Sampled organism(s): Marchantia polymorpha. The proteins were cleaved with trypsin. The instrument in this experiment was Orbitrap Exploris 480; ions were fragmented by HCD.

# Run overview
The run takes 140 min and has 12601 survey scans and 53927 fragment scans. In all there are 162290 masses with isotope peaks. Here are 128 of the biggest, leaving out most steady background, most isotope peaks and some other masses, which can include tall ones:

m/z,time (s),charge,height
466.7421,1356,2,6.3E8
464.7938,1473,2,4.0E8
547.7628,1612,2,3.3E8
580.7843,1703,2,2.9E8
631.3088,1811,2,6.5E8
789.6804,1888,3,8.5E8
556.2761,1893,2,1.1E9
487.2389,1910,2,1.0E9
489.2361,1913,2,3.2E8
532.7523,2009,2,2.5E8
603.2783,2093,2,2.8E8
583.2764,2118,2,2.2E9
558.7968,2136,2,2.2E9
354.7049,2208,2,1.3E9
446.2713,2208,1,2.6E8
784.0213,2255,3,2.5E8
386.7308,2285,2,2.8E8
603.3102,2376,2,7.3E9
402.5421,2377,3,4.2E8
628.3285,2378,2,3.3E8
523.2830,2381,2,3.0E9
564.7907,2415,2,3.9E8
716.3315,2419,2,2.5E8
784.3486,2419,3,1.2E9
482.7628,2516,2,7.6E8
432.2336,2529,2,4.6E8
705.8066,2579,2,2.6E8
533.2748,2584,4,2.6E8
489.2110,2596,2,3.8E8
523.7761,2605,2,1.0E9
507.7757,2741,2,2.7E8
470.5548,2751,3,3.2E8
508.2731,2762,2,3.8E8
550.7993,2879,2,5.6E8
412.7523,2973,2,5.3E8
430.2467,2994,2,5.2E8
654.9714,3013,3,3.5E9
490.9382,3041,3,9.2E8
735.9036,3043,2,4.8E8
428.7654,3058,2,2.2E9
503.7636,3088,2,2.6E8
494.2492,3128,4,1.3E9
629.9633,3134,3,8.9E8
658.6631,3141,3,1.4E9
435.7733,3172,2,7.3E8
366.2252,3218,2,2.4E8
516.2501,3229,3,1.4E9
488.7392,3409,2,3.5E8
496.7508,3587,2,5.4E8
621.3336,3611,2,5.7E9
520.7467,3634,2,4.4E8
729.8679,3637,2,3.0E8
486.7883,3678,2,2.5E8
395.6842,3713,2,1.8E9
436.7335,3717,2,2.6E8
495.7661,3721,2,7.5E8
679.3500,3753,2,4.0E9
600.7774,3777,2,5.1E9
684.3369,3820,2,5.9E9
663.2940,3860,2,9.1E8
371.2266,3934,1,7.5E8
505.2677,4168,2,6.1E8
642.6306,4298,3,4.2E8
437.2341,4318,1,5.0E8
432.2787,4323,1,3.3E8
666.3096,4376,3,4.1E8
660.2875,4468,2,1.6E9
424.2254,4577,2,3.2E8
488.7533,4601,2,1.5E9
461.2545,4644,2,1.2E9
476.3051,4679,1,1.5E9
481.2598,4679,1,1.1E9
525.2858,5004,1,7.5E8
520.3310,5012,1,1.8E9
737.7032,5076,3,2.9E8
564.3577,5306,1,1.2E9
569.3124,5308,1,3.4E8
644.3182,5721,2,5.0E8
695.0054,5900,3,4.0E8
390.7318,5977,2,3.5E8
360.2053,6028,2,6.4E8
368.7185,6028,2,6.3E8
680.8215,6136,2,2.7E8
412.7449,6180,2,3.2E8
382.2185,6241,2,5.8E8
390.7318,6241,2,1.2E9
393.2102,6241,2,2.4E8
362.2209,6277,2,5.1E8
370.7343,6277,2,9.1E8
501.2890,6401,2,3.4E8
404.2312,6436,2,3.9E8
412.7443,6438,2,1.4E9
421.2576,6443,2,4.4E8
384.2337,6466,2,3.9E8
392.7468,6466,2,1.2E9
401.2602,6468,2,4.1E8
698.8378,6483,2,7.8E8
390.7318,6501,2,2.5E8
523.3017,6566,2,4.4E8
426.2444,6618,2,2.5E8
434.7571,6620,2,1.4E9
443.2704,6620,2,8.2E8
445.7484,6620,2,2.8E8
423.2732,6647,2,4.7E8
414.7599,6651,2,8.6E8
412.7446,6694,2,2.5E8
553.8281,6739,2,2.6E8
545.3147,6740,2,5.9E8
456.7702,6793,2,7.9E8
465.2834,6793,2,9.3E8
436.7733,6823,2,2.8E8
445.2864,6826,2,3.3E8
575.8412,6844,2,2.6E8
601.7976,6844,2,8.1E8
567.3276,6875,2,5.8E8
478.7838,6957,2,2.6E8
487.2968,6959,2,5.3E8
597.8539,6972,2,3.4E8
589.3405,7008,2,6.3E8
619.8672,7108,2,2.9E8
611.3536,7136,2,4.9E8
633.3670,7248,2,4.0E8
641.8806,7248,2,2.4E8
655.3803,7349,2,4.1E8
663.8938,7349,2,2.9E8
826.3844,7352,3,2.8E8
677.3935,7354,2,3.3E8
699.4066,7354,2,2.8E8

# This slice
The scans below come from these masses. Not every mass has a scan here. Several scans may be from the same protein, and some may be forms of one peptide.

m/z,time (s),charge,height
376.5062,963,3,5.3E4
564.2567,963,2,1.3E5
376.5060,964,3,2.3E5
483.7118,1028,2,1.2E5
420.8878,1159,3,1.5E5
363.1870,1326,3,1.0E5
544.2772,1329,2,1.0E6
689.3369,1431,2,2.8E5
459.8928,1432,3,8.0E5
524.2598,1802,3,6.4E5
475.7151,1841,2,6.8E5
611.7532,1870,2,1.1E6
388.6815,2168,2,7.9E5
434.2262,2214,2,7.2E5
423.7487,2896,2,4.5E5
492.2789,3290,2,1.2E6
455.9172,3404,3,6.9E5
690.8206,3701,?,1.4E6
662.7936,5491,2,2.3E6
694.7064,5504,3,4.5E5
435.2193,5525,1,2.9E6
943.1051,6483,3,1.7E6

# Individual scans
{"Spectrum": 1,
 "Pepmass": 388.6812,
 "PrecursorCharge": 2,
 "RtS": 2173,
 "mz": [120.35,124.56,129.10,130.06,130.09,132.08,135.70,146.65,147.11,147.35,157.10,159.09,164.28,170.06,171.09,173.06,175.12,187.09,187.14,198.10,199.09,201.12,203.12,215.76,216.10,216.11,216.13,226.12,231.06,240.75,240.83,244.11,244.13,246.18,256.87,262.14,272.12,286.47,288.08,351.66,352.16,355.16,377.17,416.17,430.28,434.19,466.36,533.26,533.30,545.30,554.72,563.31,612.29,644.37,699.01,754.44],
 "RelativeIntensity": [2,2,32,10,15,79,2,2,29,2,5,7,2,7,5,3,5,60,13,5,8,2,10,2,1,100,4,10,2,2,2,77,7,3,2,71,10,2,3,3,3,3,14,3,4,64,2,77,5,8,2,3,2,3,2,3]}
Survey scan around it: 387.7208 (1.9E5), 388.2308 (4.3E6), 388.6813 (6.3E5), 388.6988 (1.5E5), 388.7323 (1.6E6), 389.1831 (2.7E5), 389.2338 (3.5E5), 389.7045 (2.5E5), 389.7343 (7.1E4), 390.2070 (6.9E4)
Best candidate: GWVGDDK
Estimated confidence: firm, 99%
Alternative assignments: none found
From: S-acyltransferase (AXG93_115s1640, A0A176W6X7)
Peaks accounted for: a2 at 216.11 | y5 at 533.26 | b2 at 244.11 | y2 at 262.14 | y4 at 434.19 | y1-H2O at 129.10 | y1 at 147.11 | y1-NH3 at 130.09 | y3 at 377.17 | int VGD at 272.12 | imm. W at 159.09 | y2-H2O at 244.13 | int VG at 157.10 | int GDD at 288.08 | y4-H2O at 416.17 | y6-NH3++ at 351.66 | int GD at 173.06 | int DD at 231.06

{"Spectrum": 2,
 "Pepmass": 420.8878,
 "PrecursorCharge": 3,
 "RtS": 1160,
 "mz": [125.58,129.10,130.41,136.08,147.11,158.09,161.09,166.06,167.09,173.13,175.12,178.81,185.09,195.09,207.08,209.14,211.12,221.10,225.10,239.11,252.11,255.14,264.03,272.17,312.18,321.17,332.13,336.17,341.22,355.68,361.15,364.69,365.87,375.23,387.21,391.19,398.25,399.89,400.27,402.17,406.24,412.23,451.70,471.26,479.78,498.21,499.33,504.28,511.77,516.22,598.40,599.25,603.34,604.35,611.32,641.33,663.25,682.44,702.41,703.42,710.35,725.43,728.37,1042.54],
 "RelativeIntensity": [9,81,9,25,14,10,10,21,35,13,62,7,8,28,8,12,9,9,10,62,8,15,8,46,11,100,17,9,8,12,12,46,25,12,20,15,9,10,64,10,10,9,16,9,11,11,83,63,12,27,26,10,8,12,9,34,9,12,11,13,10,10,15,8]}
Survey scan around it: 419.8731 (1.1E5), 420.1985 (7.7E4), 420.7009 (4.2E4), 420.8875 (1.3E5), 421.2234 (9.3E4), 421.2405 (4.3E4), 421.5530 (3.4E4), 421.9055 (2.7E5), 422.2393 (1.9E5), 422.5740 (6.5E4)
Best candidate: THYNM[Oxidation]VVKPR
Estimated confidence: firm, 99%
Alternative assignments: none found
From: trans-cinnamate 4-monooxygenase (AXG93_4278s1090, A0A176W1Z6)
Peaks accounted for: y4 at 499.33 | y3 at 400.27 | b2 at 239.11 | y1 at 175.12 | y2 at 272.17 | b4 at 516.22 | y5 at 598.40 | imm. Y at 136.08 | y9+++ at 387.21 | b5++ at 332.13 | y2-NH3 at 255.14 | y8++ at 511.77 | int NM[Oxidation]V at 361.15 | b4-H2O at 498.21 | y8-CH4SO++ at 479.78 | y1-NH3 at 158.09 | b5-CH4SO at 599.25 | b3 at 402.17 | a2 at 211.12 | b2-H2O at 221.10 | b5 at 663.25

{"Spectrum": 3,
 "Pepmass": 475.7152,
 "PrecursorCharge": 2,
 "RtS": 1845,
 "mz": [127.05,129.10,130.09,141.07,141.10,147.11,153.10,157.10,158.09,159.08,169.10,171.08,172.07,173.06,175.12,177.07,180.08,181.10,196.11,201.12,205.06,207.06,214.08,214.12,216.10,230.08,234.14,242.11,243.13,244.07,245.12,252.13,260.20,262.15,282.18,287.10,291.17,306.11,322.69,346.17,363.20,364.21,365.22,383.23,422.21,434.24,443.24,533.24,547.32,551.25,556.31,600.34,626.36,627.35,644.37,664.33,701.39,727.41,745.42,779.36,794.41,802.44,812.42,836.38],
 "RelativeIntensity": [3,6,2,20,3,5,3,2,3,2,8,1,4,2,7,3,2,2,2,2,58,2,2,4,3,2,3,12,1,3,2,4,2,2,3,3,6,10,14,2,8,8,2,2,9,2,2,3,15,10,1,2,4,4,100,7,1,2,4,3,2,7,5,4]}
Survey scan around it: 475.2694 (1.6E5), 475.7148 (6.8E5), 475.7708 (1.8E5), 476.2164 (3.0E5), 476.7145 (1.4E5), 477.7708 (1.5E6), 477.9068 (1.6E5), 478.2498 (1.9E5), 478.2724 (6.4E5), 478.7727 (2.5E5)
Best candidate: GGGDLEMGSK
Estimated confidence: good, 90%
Alternative assignments: none found
From: S-acyltransferase (AXG93_115s1640, A0A176W6X7)
Peaks accounted for: y5 at 551.25 | y4 at 422.21 | y6 at 664.33 | y1-H2O at 129.10 | y3 at 291.17 | y1 at 147.11 | y8 at 836.38 | b3 at 172.07 | y7 at 779.36 | b4 at 287.10 | y5-H2O at 533.24 | y2 at 234.14 | y1-NH3 at 130.09
Probable co-eluting peptide: M[Oxidation]GTPALTSR, 2+, precursor 475.24. Ions: y1 at 175.12 | b2 at 205.06 | y2 at 262.15 | b3 at 306.11 | y3 at 363.20 | y5 at 547.32 | y6 at 644.37 | y7 at 745.42 | y8 at 802.44

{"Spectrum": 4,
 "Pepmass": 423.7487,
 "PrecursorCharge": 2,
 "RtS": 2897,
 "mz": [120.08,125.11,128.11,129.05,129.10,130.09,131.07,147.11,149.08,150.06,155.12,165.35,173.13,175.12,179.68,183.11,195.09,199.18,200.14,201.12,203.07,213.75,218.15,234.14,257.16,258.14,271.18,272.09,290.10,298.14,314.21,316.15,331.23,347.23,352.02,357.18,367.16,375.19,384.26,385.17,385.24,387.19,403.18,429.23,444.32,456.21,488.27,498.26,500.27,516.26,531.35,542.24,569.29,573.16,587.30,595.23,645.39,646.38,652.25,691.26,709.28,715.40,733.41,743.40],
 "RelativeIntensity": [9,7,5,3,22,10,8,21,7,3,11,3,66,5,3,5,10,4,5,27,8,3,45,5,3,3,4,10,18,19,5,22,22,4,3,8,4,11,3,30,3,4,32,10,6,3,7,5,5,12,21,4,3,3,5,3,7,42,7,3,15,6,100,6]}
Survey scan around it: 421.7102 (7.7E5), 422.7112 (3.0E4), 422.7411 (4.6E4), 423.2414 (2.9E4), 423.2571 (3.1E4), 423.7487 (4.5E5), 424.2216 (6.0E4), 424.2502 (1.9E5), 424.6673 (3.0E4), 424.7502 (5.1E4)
Best candidate: LSDSLIAK
Estimated confidence: firm, 99%
Alternative assignments: none found
From: W2 domain-containing protein (Mp_1g04800, A0AAF6ALK0)
Peaks accounted for: y7 at 733.41 | a2 at 173.13 | y2 at 218.15 | y6 at 646.38 | b4 at 403.18 | b4-H2O at 385.17 | b2 at 201.12 | y1-H2O at 129.10 | b3 at 316.15 | y3 at 331.23 | y5 at 531.35 | y1 at 147.11 | b3-H2O at 298.14 | int SDS at 290.10 | b5 at 516.26 | a4 at 375.19 | int SDS-H2O at 272.09 | y1-NH3 at 130.09 | int DSLI at 429.23 | int SD at 203.07 | a5 at 488.27 | y7-H2O at 715.40 | y4 at 444.32 | b2-H2O at 183.11 | y2-H2O at 200.14 | y3-NH3 at 314.21 | b5-H2O at 498.26 | int SLIA at 385.24

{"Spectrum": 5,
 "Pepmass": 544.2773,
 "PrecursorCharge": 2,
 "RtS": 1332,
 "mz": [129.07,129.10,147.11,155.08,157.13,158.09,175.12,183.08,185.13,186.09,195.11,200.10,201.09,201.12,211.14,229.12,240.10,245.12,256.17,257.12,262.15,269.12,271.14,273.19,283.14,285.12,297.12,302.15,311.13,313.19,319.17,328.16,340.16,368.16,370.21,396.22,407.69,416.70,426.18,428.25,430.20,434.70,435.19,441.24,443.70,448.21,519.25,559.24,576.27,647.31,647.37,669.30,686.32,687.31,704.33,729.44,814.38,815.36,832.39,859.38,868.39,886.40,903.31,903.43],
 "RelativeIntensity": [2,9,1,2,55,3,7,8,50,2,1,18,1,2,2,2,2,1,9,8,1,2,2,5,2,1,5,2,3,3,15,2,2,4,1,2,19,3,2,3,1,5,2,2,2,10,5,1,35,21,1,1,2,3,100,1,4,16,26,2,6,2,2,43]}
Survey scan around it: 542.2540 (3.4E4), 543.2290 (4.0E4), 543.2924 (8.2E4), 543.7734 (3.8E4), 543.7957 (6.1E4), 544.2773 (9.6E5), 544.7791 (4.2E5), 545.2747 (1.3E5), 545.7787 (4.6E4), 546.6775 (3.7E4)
Best candidate: ALAQGAGAEGSR
Estimated confidence: firm, 99%
Alternative assignments: none found
From: S-acyltransferase (AXG93_115s1640, A0A176W6X7)
Peaks accounted for: y8 at 704.33 | a2 at 157.13 | b2 at 185.13 | y10 at 903.43 | y6 at 576.27 | y9 at 832.39 | y7 at 647.31 | y9-H2O++ at 407.69 | int AQ at 200.10 | y9-NH3 at 815.36 | y3 at 319.17 | y4 at 448.21 | b3 at 256.17 | int AE-H2O at 183.08 | int AQG at 257.12 | y1 at 175.12 | y5 at 519.25 | y9-H2O at 814.38 | y9++ at 416.70 | y8-NH3 at 687.31 | int LAQ at 313.19 | y1-NH3 at 158.09 | y10-NH3 at 886.40 | y10-NH3++ at 443.70 | int GA at 129.07 | int QG at 186.09 | b5 at 441.24 | int AQGA at 328.16 | y8-H2O at 686.32 | y3-NH3 at 302.15 | int AE at 201.09 | y2 at 262.15 | y2-NH3 at 245.12 | int LAQG at 370.21 | y4-H2O at 430.20 | y6-NH3 at 559.24

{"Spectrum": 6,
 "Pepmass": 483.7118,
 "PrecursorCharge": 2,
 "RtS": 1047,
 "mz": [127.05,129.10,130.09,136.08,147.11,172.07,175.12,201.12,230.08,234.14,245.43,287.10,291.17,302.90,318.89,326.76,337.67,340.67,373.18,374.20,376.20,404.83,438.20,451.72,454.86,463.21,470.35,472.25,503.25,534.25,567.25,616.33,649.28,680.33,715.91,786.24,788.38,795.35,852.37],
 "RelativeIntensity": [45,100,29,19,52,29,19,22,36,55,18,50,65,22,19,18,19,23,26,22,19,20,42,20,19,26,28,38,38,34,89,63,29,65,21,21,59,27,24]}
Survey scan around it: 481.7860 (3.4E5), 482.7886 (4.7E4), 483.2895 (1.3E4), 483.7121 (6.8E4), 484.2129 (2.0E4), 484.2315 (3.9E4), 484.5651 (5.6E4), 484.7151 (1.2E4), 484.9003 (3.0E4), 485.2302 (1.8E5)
Compared with scan 3, the neutral mass is about 15.99 Da heavier. Shared peaks include that scan's b3, b4, y1, y2 and y3. Moved by the same mass: scan 3's y4 to 438.20, y5 to 567.25, y6 to 680.33, y7 to 795.35, y8 to 852.37.
Best candidate: GGGDLEM[Oxidation]GSK
Estimated confidence: firm, 99%
Alternative assignments: none found
From: S-acyltransferase (AXG93_115s1640, A0A176W6X7)
Peaks accounted for: y1-H2O at 129.10 | y5 at 567.25 | y6 at 680.33 | y3 at 291.17 | y6-CH4SO at 616.33 | y8-CH4SO at 788.38 | y2 at 234.14 | y1 at 147.11 | b4 at 287.10 | y4 at 438.20 | y5-CH4SO at 503.25 | int GGD at 230.08 | y1-NH3 at 130.09 | b3 at 172.07 | y7 at 795.35 | y8 at 852.37 | y6++ at 340.67 | y4-CH4SO at 374.20 | parent-CH4SO++ at 451.72

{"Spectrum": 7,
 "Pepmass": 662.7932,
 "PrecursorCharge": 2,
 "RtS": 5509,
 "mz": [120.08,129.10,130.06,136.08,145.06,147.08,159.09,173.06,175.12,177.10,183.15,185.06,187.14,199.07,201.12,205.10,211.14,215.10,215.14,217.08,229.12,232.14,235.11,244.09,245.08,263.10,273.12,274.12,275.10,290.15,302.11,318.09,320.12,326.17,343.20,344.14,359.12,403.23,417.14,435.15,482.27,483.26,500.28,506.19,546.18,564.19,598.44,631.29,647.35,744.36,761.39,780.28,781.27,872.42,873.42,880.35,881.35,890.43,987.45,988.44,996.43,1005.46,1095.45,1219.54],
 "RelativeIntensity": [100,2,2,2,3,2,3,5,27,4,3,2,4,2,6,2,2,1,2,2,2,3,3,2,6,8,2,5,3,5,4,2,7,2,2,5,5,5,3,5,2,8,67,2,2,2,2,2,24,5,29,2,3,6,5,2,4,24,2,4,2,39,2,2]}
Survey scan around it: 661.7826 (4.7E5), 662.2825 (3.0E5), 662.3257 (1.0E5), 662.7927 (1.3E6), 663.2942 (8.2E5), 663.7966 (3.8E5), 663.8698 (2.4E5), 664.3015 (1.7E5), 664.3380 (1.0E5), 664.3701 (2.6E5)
Best candidate: DGFDENFPLDR
Estimated confidence: firm, 99%
Alternative assignments: none found
From: S-acyltransferase (AXG93_115s1640, A0A176W6X7)
Peaks accounted for: imm. F at 120.08 | y4 at 500.28 | y8 at 1005.46 | y6 at 761.39 | y1 at 175.12 | y5 at 647.35 | y7 at 890.43 | int FD at 263.10 | y4-NH3 at 483.26 | b3 at 320.12 | y7-H2O at 872.42 | int LD-CO at 201.12 | int DE at 245.08 | y2 at 290.15 | b2 at 173.06 | b4 at 435.15 | y7-NH3 at 873.42 | y6-NH3 at 744.36 | y3 at 403.23 | int DEN at 359.12 | y8-NH3 at 988.44 | int GF-CO at 177.10 | b3-H2O at 302.11 | b4-H2O at 417.14 | a2 at 145.06 | int FD-CO at 235.11 | int PL-CO at 183.15 | int PL at 211.14 | int DE-CO at 217.08 | y8-H2O at 987.45 | int GF at 205.10 | int LD at 229.12 | b5-H2O at 546.18 | int PLD at 326.17 | int EN at 244.09 | y2-NH3 at 273.12 | b5 at 564.19 | int FDEN at 506.19 | y4-H2O at 482.27

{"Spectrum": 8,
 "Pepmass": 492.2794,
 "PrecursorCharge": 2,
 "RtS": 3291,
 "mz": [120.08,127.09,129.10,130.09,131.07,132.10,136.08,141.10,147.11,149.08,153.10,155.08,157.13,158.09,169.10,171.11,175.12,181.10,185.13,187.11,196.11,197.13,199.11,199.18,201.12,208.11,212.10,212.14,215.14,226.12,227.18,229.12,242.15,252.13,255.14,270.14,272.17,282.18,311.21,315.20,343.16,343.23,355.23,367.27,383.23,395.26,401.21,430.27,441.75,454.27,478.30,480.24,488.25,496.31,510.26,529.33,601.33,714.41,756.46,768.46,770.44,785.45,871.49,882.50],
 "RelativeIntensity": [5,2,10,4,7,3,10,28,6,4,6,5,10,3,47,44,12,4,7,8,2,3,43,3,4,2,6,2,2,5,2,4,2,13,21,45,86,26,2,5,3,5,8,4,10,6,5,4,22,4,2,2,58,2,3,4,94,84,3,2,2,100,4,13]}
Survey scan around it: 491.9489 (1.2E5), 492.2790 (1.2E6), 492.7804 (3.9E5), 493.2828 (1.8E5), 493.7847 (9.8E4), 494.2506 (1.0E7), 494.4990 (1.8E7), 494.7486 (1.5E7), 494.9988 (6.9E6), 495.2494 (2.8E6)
Best candidate: TPALLSEPR
Estimated confidence: firm, 99%
Alternative assignments: none found
From: Serine/threonine-protein kinase RIO1 (AXG93_3719s1400, A0A176VMG5)
Peaks accounted for: y7 at 785.45 | y5 at 601.33 | y2 at 272.17 | y6 at 714.41 | y4 at 488.25 | int PA at 169.10 | b3 at 270.14 | a2 at 171.11 | b2 at 199.11 | int PA-CO at 141.10 | int PAL at 282.18 | y8++ at 441.75 | y2-NH3 at 255.14 | b3-H2O at 252.13 | y8 at 882.50 | y1 at 175.12 | b4 at 383.23 | int AL-CO at 157.13 | a4 at 355.23 | int AL at 185.13 | int PALL at 395.26 | y3 at 401.21 | int LS at 201.12 | b2-H2O at 181.10 | int LL-CO at 199.18 | y1-NH3 at 158.09 | b5 at 496.31 | int LL at 227.18 | a3 at 242.15 | b5-H2O at 478.30

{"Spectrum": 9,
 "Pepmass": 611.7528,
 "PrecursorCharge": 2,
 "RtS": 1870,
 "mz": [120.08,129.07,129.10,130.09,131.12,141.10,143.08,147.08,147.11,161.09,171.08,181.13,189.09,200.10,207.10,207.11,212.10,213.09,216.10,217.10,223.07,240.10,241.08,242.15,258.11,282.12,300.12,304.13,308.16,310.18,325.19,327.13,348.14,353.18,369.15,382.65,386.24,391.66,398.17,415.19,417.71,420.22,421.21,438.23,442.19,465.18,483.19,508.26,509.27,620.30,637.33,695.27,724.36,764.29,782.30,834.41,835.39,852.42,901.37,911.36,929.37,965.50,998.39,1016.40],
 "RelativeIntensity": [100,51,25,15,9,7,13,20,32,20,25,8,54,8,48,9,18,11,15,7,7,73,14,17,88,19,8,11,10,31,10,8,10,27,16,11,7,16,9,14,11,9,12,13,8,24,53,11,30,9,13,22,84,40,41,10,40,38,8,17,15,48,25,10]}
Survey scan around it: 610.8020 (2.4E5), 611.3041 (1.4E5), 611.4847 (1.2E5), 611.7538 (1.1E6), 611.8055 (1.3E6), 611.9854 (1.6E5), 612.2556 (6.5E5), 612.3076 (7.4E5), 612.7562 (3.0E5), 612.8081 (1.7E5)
Best candidate: SGHSNPDSFSTS
Estimated confidence: firm, 99%
Alternative assignments: none found
From: CG-1 domain-containing protein (AXG93_3016s1380, A0A176WCI9)
Peaks accounted for: imm. F at 120.08 | y2-H2O at 189.09 | b5 at 483.19 | y2 at 207.10 | b8 at 782.30 | b8-H2O at 764.29 | b10-H2O at 998.39 | b7 at 695.27 | b3 at 282.12 | b9-H2O at 911.36 | b8++ at 391.66 | b4 at 369.15 | b9 at 929.37 | b8-H2O++ at 382.65 | b10 at 1016.40 | b7++ at 348.14 | a9 at 901.37 | int NPD at 327.13 | int PDS at 300.12

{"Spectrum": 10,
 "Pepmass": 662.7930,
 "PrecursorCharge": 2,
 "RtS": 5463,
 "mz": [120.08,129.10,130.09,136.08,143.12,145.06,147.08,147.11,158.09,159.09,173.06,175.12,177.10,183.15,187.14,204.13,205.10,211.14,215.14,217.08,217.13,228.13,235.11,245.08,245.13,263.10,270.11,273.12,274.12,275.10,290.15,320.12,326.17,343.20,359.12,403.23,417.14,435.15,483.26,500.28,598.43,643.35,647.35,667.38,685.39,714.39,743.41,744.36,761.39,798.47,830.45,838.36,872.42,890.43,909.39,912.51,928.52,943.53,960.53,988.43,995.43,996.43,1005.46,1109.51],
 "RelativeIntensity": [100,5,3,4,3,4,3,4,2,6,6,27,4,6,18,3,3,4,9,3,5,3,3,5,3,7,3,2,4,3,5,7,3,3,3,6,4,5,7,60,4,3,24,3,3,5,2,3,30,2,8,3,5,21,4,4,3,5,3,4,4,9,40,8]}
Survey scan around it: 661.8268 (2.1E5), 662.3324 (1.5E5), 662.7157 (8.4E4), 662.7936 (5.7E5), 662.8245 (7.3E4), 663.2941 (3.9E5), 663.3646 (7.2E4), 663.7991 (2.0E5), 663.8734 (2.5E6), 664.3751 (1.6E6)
Same precursor as scan 7. The peaks in common include that scan's y1, y2, y3, y4, y5, y6, y7 and y8.
Best candidate: DGFDENFPLDR
Estimated confidence: firm, 99%
Alternative assignments: none found
From: S-acyltransferase (AXG93_115s1640, A0A176W6X7)
Peaks accounted for: imm. F at 120.08 | y4 at 500.28 | y8 at 1005.46 | y6 at 761.39 | y1 at 175.12 | y5 at 647.35 | y7 at 890.43 | int FD at 263.10 | b3 at 320.12 | y4-NH3 at 483.26 | int PL-CO at 183.15 | y3 at 403.23 | b2 at 173.06 | int DE at 245.08 | int FP-CO at 217.13 | y7-H2O at 872.42 | b4 at 435.15 | y2 at 290.15 | y8-NH3 at 988.43 | a2 at 145.06 | int GF-CO at 177.10 | b4-H2O at 417.14 | int PL at 211.14 | int DE-CO at 217.08 | int FD-CO at 235.11 | int DEN at 359.12 | int FP at 245.13 | y6-NH3 at 744.36 | int PLD at 326.17 | int GF at 205.10 | y2-NH3 at 273.12 | y1-NH3 at 158.09

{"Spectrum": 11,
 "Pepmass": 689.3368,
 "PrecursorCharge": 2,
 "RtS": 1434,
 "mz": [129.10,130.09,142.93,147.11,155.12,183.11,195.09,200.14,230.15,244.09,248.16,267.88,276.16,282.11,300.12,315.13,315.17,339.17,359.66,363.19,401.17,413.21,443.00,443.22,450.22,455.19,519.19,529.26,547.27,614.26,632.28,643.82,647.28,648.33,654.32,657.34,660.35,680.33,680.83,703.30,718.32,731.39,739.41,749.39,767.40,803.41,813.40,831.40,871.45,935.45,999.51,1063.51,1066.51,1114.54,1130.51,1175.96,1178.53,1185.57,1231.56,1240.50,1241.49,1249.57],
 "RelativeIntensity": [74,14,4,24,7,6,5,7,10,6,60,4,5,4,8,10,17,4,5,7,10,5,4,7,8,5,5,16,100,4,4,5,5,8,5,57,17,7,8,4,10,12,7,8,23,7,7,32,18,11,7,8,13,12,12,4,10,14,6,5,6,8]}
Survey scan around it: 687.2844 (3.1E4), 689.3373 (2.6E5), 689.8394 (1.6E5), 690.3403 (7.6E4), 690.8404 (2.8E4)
Best candidate: KADGAGM[Oxidation]ALPSDTK
Estimated confidence: firm, 99%
Alternative assignments: none found
From: AP-1 complex subunit gamma (AXG93_684s1310, A0A176W8X5)
Peaks accounted for: y5 at 547.27 | y1-H2O at 129.10 | y2 at 248.16 | parent-CH4SO++ at 657.34 | b9 at 831.40 | y1 at 147.11 | b9-CH4SO at 767.40 | y9-CH4SO at 871.45 | y6 at 660.35 | b3 at 315.17 | y5-H2O at 529.26 | y1-NH3 at 130.09 | y13-CH4SO at 1185.57 | b12-CH4SO at 1066.51 | y7 at 731.39 | b12 at 1130.51 | y12-CH4SO at 1114.54 | y9 at 935.45 | y2-H2O at 230.15 | int PSDT at 401.17 | b8 at 718.32 | int ADGA at 315.13 | y12 at 1178.53 | parent-NH3++ at 680.83 | y13 at 1249.57 | int PSD at 300.12 | y11 at 1063.51 | y4 at 450.22 | b2 at 200.14 | b9-H2O at 813.40 | y3 at 363.19 | parent-H2O++ at 680.33 | a9 at 803.41 | y11-CH4SO at 999.51 | b5 at 443.22 | b13 at 1231.56 | b2-NH3 at 183.11 | int ADG at 244.09 | b7 at 647.28 | b8-CH4SO at 654.32 | int LPSD at 413.21 | b8++ at 359.66 | int PSD-H2O at 282.11

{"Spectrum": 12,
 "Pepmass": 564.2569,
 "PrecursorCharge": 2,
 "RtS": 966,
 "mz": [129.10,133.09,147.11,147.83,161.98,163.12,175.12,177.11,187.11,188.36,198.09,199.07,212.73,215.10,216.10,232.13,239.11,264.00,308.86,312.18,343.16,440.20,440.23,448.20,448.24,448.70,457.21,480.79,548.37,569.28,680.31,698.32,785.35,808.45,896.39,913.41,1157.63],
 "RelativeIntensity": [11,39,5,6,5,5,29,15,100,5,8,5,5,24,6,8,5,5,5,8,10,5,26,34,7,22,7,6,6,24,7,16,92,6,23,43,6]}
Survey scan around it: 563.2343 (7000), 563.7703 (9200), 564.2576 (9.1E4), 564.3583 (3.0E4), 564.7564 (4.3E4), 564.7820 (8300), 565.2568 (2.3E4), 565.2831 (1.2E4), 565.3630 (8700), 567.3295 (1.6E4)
Best candidate: DVQSEEGAHR
Estimated confidence: firm, 99%
Alternative assignments: none found
From: CG-1 domain-containing protein (AXG93_3016s1380, A0A176WCI9)
Peaks accounted for: a2 at 187.11 | y7 at 785.35 | y8 at 913.41 | y8-H2O++ at 448.20 | y1 at 175.12 | y4 at 440.23 | y5 at 569.28 | b2 at 215.10 | y8-NH3 at 896.39 | y8-NH3++ at 448.70 | y6 at 698.32 | b3 at 343.16 | y2 at 312.18 | int QS-H2O at 198.09 | y8++ at 457.21 | y6-H2O at 680.31 | int QS at 216.10

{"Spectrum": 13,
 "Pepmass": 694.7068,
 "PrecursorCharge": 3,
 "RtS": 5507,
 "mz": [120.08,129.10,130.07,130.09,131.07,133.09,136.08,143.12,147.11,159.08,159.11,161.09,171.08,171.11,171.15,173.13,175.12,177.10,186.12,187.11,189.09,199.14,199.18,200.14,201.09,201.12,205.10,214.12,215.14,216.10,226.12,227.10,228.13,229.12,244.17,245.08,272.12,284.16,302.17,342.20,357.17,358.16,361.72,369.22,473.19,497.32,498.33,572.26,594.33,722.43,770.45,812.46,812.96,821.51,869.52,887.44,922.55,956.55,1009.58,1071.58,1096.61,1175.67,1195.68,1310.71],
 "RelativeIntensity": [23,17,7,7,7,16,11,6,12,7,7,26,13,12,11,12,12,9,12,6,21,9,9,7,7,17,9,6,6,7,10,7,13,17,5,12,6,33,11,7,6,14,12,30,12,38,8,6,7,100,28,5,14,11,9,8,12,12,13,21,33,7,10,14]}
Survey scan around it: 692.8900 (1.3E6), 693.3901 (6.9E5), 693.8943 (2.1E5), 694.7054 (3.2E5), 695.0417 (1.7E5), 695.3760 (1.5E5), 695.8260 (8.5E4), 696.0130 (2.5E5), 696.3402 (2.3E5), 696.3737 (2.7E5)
Best candidate: TSLLDELDVSSTVPQPPRK
Estimated confidence: firm, 99%
Alternative assignments: none found
From: AP-1 complex subunit gamma (AXG93_684s1310, A0A176W8X5)
Peaks accounted for: y6 at 722.43 | y4 at 497.32 | b3-H2O at 284.16 | y10 at 1096.61 | a2 at 161.09 | b2 at 189.09 | int LD at 229.12 | y1-H2O at 129.10 | int SL at 201.12 | int LDE at 358.16 | y12 at 1310.71 | y9 at 1009.58 | b2-H2O at 171.08 | int DE at 245.08 | int DELD at 473.19 | y6++ at 361.72 | y1 at 147.11 | int SL-CO at 173.13 | y8 at 922.55 | b3 at 302.17 | y11 at 1195.68 | int PQ at 226.12 | b8 at 887.44 | y1-NH3 at 130.09 | int LLD at 342.20 | int VS-CO at 159.11 | int VS at 187.11

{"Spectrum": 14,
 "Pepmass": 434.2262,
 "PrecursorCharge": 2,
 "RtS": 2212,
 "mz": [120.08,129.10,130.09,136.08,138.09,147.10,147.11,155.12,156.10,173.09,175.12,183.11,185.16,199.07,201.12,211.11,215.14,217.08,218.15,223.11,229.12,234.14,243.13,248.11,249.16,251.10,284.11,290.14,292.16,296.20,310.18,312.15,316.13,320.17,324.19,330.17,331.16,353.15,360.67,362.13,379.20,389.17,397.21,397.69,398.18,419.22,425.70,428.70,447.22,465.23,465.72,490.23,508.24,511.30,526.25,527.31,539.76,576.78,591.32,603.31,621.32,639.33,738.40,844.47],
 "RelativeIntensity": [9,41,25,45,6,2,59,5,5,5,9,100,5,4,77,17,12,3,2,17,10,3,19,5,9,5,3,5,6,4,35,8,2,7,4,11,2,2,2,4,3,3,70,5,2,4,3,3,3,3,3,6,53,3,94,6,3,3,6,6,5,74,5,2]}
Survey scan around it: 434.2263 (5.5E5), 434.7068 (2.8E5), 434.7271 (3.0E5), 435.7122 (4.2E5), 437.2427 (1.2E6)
Best candidate: EVIESYK
Estimated confidence: firm, 99%
Alternative assignments: none found
From: CG-1 domain-containing protein (AXG93_3016s1380, A0A176WCI9)
Peaks accounted for: y4 at 526.25 | a2 at 201.12 | y5 at 639.33 | y3 at 397.21 | y1 at 147.11 | y4-H2O at 508.24 | imm. Y at 136.08 | y1-H2O at 129.10 | y2 at 310.18 | y1-NH3 at 130.09 | int IE at 243.13 | b2-H2O at 211.11 | int SY-CO at 223.11 | int IE-CO at 215.14 | int IES at 330.17 | b2 at 229.12 | int IES-H2O at 312.15 | y5++ at 320.17 | y2-H2O at 292.16 | int SY at 251.10 | y6 at 738.40 | y5-H2O at 621.32 | int ES-H2O at 199.07 | b3-H2O at 324.19 | int ES at 217.08 | y3-H2O at 379.20

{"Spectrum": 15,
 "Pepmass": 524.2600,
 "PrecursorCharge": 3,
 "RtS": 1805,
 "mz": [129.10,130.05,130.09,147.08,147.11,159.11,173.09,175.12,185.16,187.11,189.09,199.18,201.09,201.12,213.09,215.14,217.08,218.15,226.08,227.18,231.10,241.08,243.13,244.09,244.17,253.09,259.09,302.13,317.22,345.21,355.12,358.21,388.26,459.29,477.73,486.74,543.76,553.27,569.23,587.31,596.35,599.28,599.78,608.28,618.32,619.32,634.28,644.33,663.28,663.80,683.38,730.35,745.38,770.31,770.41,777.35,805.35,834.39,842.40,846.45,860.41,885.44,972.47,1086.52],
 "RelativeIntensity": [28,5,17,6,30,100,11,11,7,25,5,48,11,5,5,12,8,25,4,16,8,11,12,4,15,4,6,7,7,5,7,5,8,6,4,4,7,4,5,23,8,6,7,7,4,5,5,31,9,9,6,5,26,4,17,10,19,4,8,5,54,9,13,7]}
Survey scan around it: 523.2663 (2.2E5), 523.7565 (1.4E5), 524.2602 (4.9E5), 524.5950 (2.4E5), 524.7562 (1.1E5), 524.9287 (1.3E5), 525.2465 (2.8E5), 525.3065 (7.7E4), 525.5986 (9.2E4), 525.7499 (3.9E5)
Best candidate: ILEENSDSSHAAVAK
Estimated confidence: firm, 99%
Alternative assignments: none found
From: THO complex subunit 2 (AXG93_3818s1490, A0A176VH08)
Peaks accounted for: y3++ at 159.11 | a2 at 199.18 | y1 at 147.11 | y1-H2O at 129.10 | y2 at 218.15 | y8 at 770.41 | y1-NH3 at 130.09 | b2 at 227.18 | y10 at 972.47 | int LE at 243.13 | int LE-CO at 215.14 | int EE-H2O at 241.08 | y13-H2O++ at 663.80 | y9 at 885.44 | y6 at 596.35 | int EE-CO at 231.10 | y4 at 388.26 | y12++ at 608.28 | y3 at 317.22 | y12-H2O++ iso1 at 599.78 | y11++ at 543.76 | y11 at 1086.52 | y5 at 459.29 | int EE at 259.09 | y7 at 683.38 | y12-H2O++ at 599.28 | y2-NH3 at 201.12 | y10++ at 486.74 | y10-H2O++ at 477.73 | int EN-H2O at 226.08 | int EN at 244.09

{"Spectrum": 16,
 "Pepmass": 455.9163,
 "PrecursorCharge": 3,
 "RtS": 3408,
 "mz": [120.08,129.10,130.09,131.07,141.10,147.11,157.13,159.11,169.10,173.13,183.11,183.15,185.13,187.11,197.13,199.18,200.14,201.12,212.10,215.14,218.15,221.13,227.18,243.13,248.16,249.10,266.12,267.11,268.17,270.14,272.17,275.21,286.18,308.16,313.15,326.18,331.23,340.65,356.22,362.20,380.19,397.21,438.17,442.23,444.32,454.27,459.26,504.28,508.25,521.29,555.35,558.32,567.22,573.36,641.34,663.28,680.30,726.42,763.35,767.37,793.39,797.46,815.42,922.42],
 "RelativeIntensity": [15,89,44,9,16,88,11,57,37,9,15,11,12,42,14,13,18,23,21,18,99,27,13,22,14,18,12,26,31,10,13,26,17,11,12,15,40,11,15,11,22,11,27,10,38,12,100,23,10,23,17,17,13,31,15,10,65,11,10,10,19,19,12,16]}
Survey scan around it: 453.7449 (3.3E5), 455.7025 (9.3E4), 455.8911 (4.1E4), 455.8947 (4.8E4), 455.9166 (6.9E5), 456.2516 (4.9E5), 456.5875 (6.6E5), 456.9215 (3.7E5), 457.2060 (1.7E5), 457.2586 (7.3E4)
Best candidate: LEHQGDLELIAK
Estimated confidence: firm, 99%
Alternative assignments: none found
From: W2 domain-containing protein (Mp_1g04800, A0AAF6ALK0)
Peaks accounted for: y2 at 218.15 | y1-H2O at 129.10 | y1 at 147.11 | b6 at 680.30 | y1-NH3 at 130.09 | y3 at 331.23 | y4 at 444.32 | y5 at 573.36 | int HQGD at 438.17 | y2-NH3 at 201.12 | b2 at 243.13 | b3 at 380.19 | b7 at 793.39 | y2-H2O at 200.14 | a2 at 215.14 | y5-H2O at 555.35 | b8 at 922.42 | int LEL at 356.22 | b6++ at 340.65 | b6-NH3 at 663.28 | b4 at 508.25

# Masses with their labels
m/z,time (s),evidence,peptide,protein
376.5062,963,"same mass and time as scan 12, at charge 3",DVQSEEGAHR,CG-1 domain-containing protein (A0A176WCI9)
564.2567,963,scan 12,DVQSEEGAHR,CG-1 domain-containing protein (A0A176WCI9)
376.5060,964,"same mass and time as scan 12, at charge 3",DVQSEEGAHR,CG-1 domain-containing protein (A0A176WCI9)
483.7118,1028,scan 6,GGGDLEM[Oxidation]GSK,S-acyltransferase (A0A176W6X7)
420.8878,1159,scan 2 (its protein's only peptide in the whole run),THYNM[Oxidation]VVKPR,trans-cinnamate 4-monooxygenase (A0A176W1Z6) (rests on one peptide)
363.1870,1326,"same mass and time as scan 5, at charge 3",ALAQGAGAEGSR,S-acyltransferase (A0A176W6X7)
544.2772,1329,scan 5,ALAQGAGAEGSR,S-acyltransferase (A0A176W6X7)
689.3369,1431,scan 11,KADGAGM[Oxidation]ALPSDTK,AP-1 complex subunit gamma (A0A176W8X5)
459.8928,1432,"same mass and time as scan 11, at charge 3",KADGAGM[Oxidation]ALPSDTK,AP-1 complex subunit gamma (A0A176W8X5)
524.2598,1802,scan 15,ILEENSDSSHAAVAK,THO complex subunit 2 (A0A176VH08)
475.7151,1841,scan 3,GGGDLEMGSK,S-acyltransferase (A0A176W6X7)
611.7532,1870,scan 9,SGHSNPDSFSTS,CG-1 domain-containing protein (A0A176WCI9)
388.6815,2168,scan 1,GWVGDDK,S-acyltransferase (A0A176W6X7)
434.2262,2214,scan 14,EVIESYK,CG-1 domain-containing protein (A0A176WCI9)
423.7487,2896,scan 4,LSDSLIAK,W2 domain-containing protein (A0AAF6ALK0)
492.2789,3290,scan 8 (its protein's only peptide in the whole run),TPALLSEPR,Serine/threonine-protein kinase RIO1 (A0A176VMG5) (rests on one peptide)
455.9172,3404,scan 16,LEHQGDLELIAK,W2 domain-containing protein (A0AAF6ALK0)
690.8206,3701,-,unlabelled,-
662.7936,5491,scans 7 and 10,DGFDENFPLDR,S-acyltransferase (A0A176W6X7)
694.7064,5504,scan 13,TSLLDELDVSSTVPQPPRK,AP-1 complex subunit gamma (A0A176W8X5)
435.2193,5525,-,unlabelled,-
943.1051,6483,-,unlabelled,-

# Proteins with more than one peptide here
- Scans 1, 3, 5, 6, 7 and 10: 4 peptides of S-acyltransferase (AXG93_115s1640, A0A176W6X7). These scans cover residues 321-327, 682-691, 726-736 and 769-780 of its 791 residues.
- Scans 4 and 16: 2 peptides of W2 domain-containing protein (Mp_1g04800, A0AAF6ALK0). These scans cover residues 39-50 and 171-178 of its 411 residues.
- Scans 9, 12 and 14: 3 peptides of CG-1 domain-containing protein (AXG93_3016s1380, A0A176WCI9). These scans cover residues 522-533 and 616-632 of its 1257 residues.
- Scans 11 and 13: 2 peptides of AP-1 complex subunit gamma (AXG93_684s1310, A0A176W8X5). These scans cover residues 733-746 and 878-896 of its 1048 residues.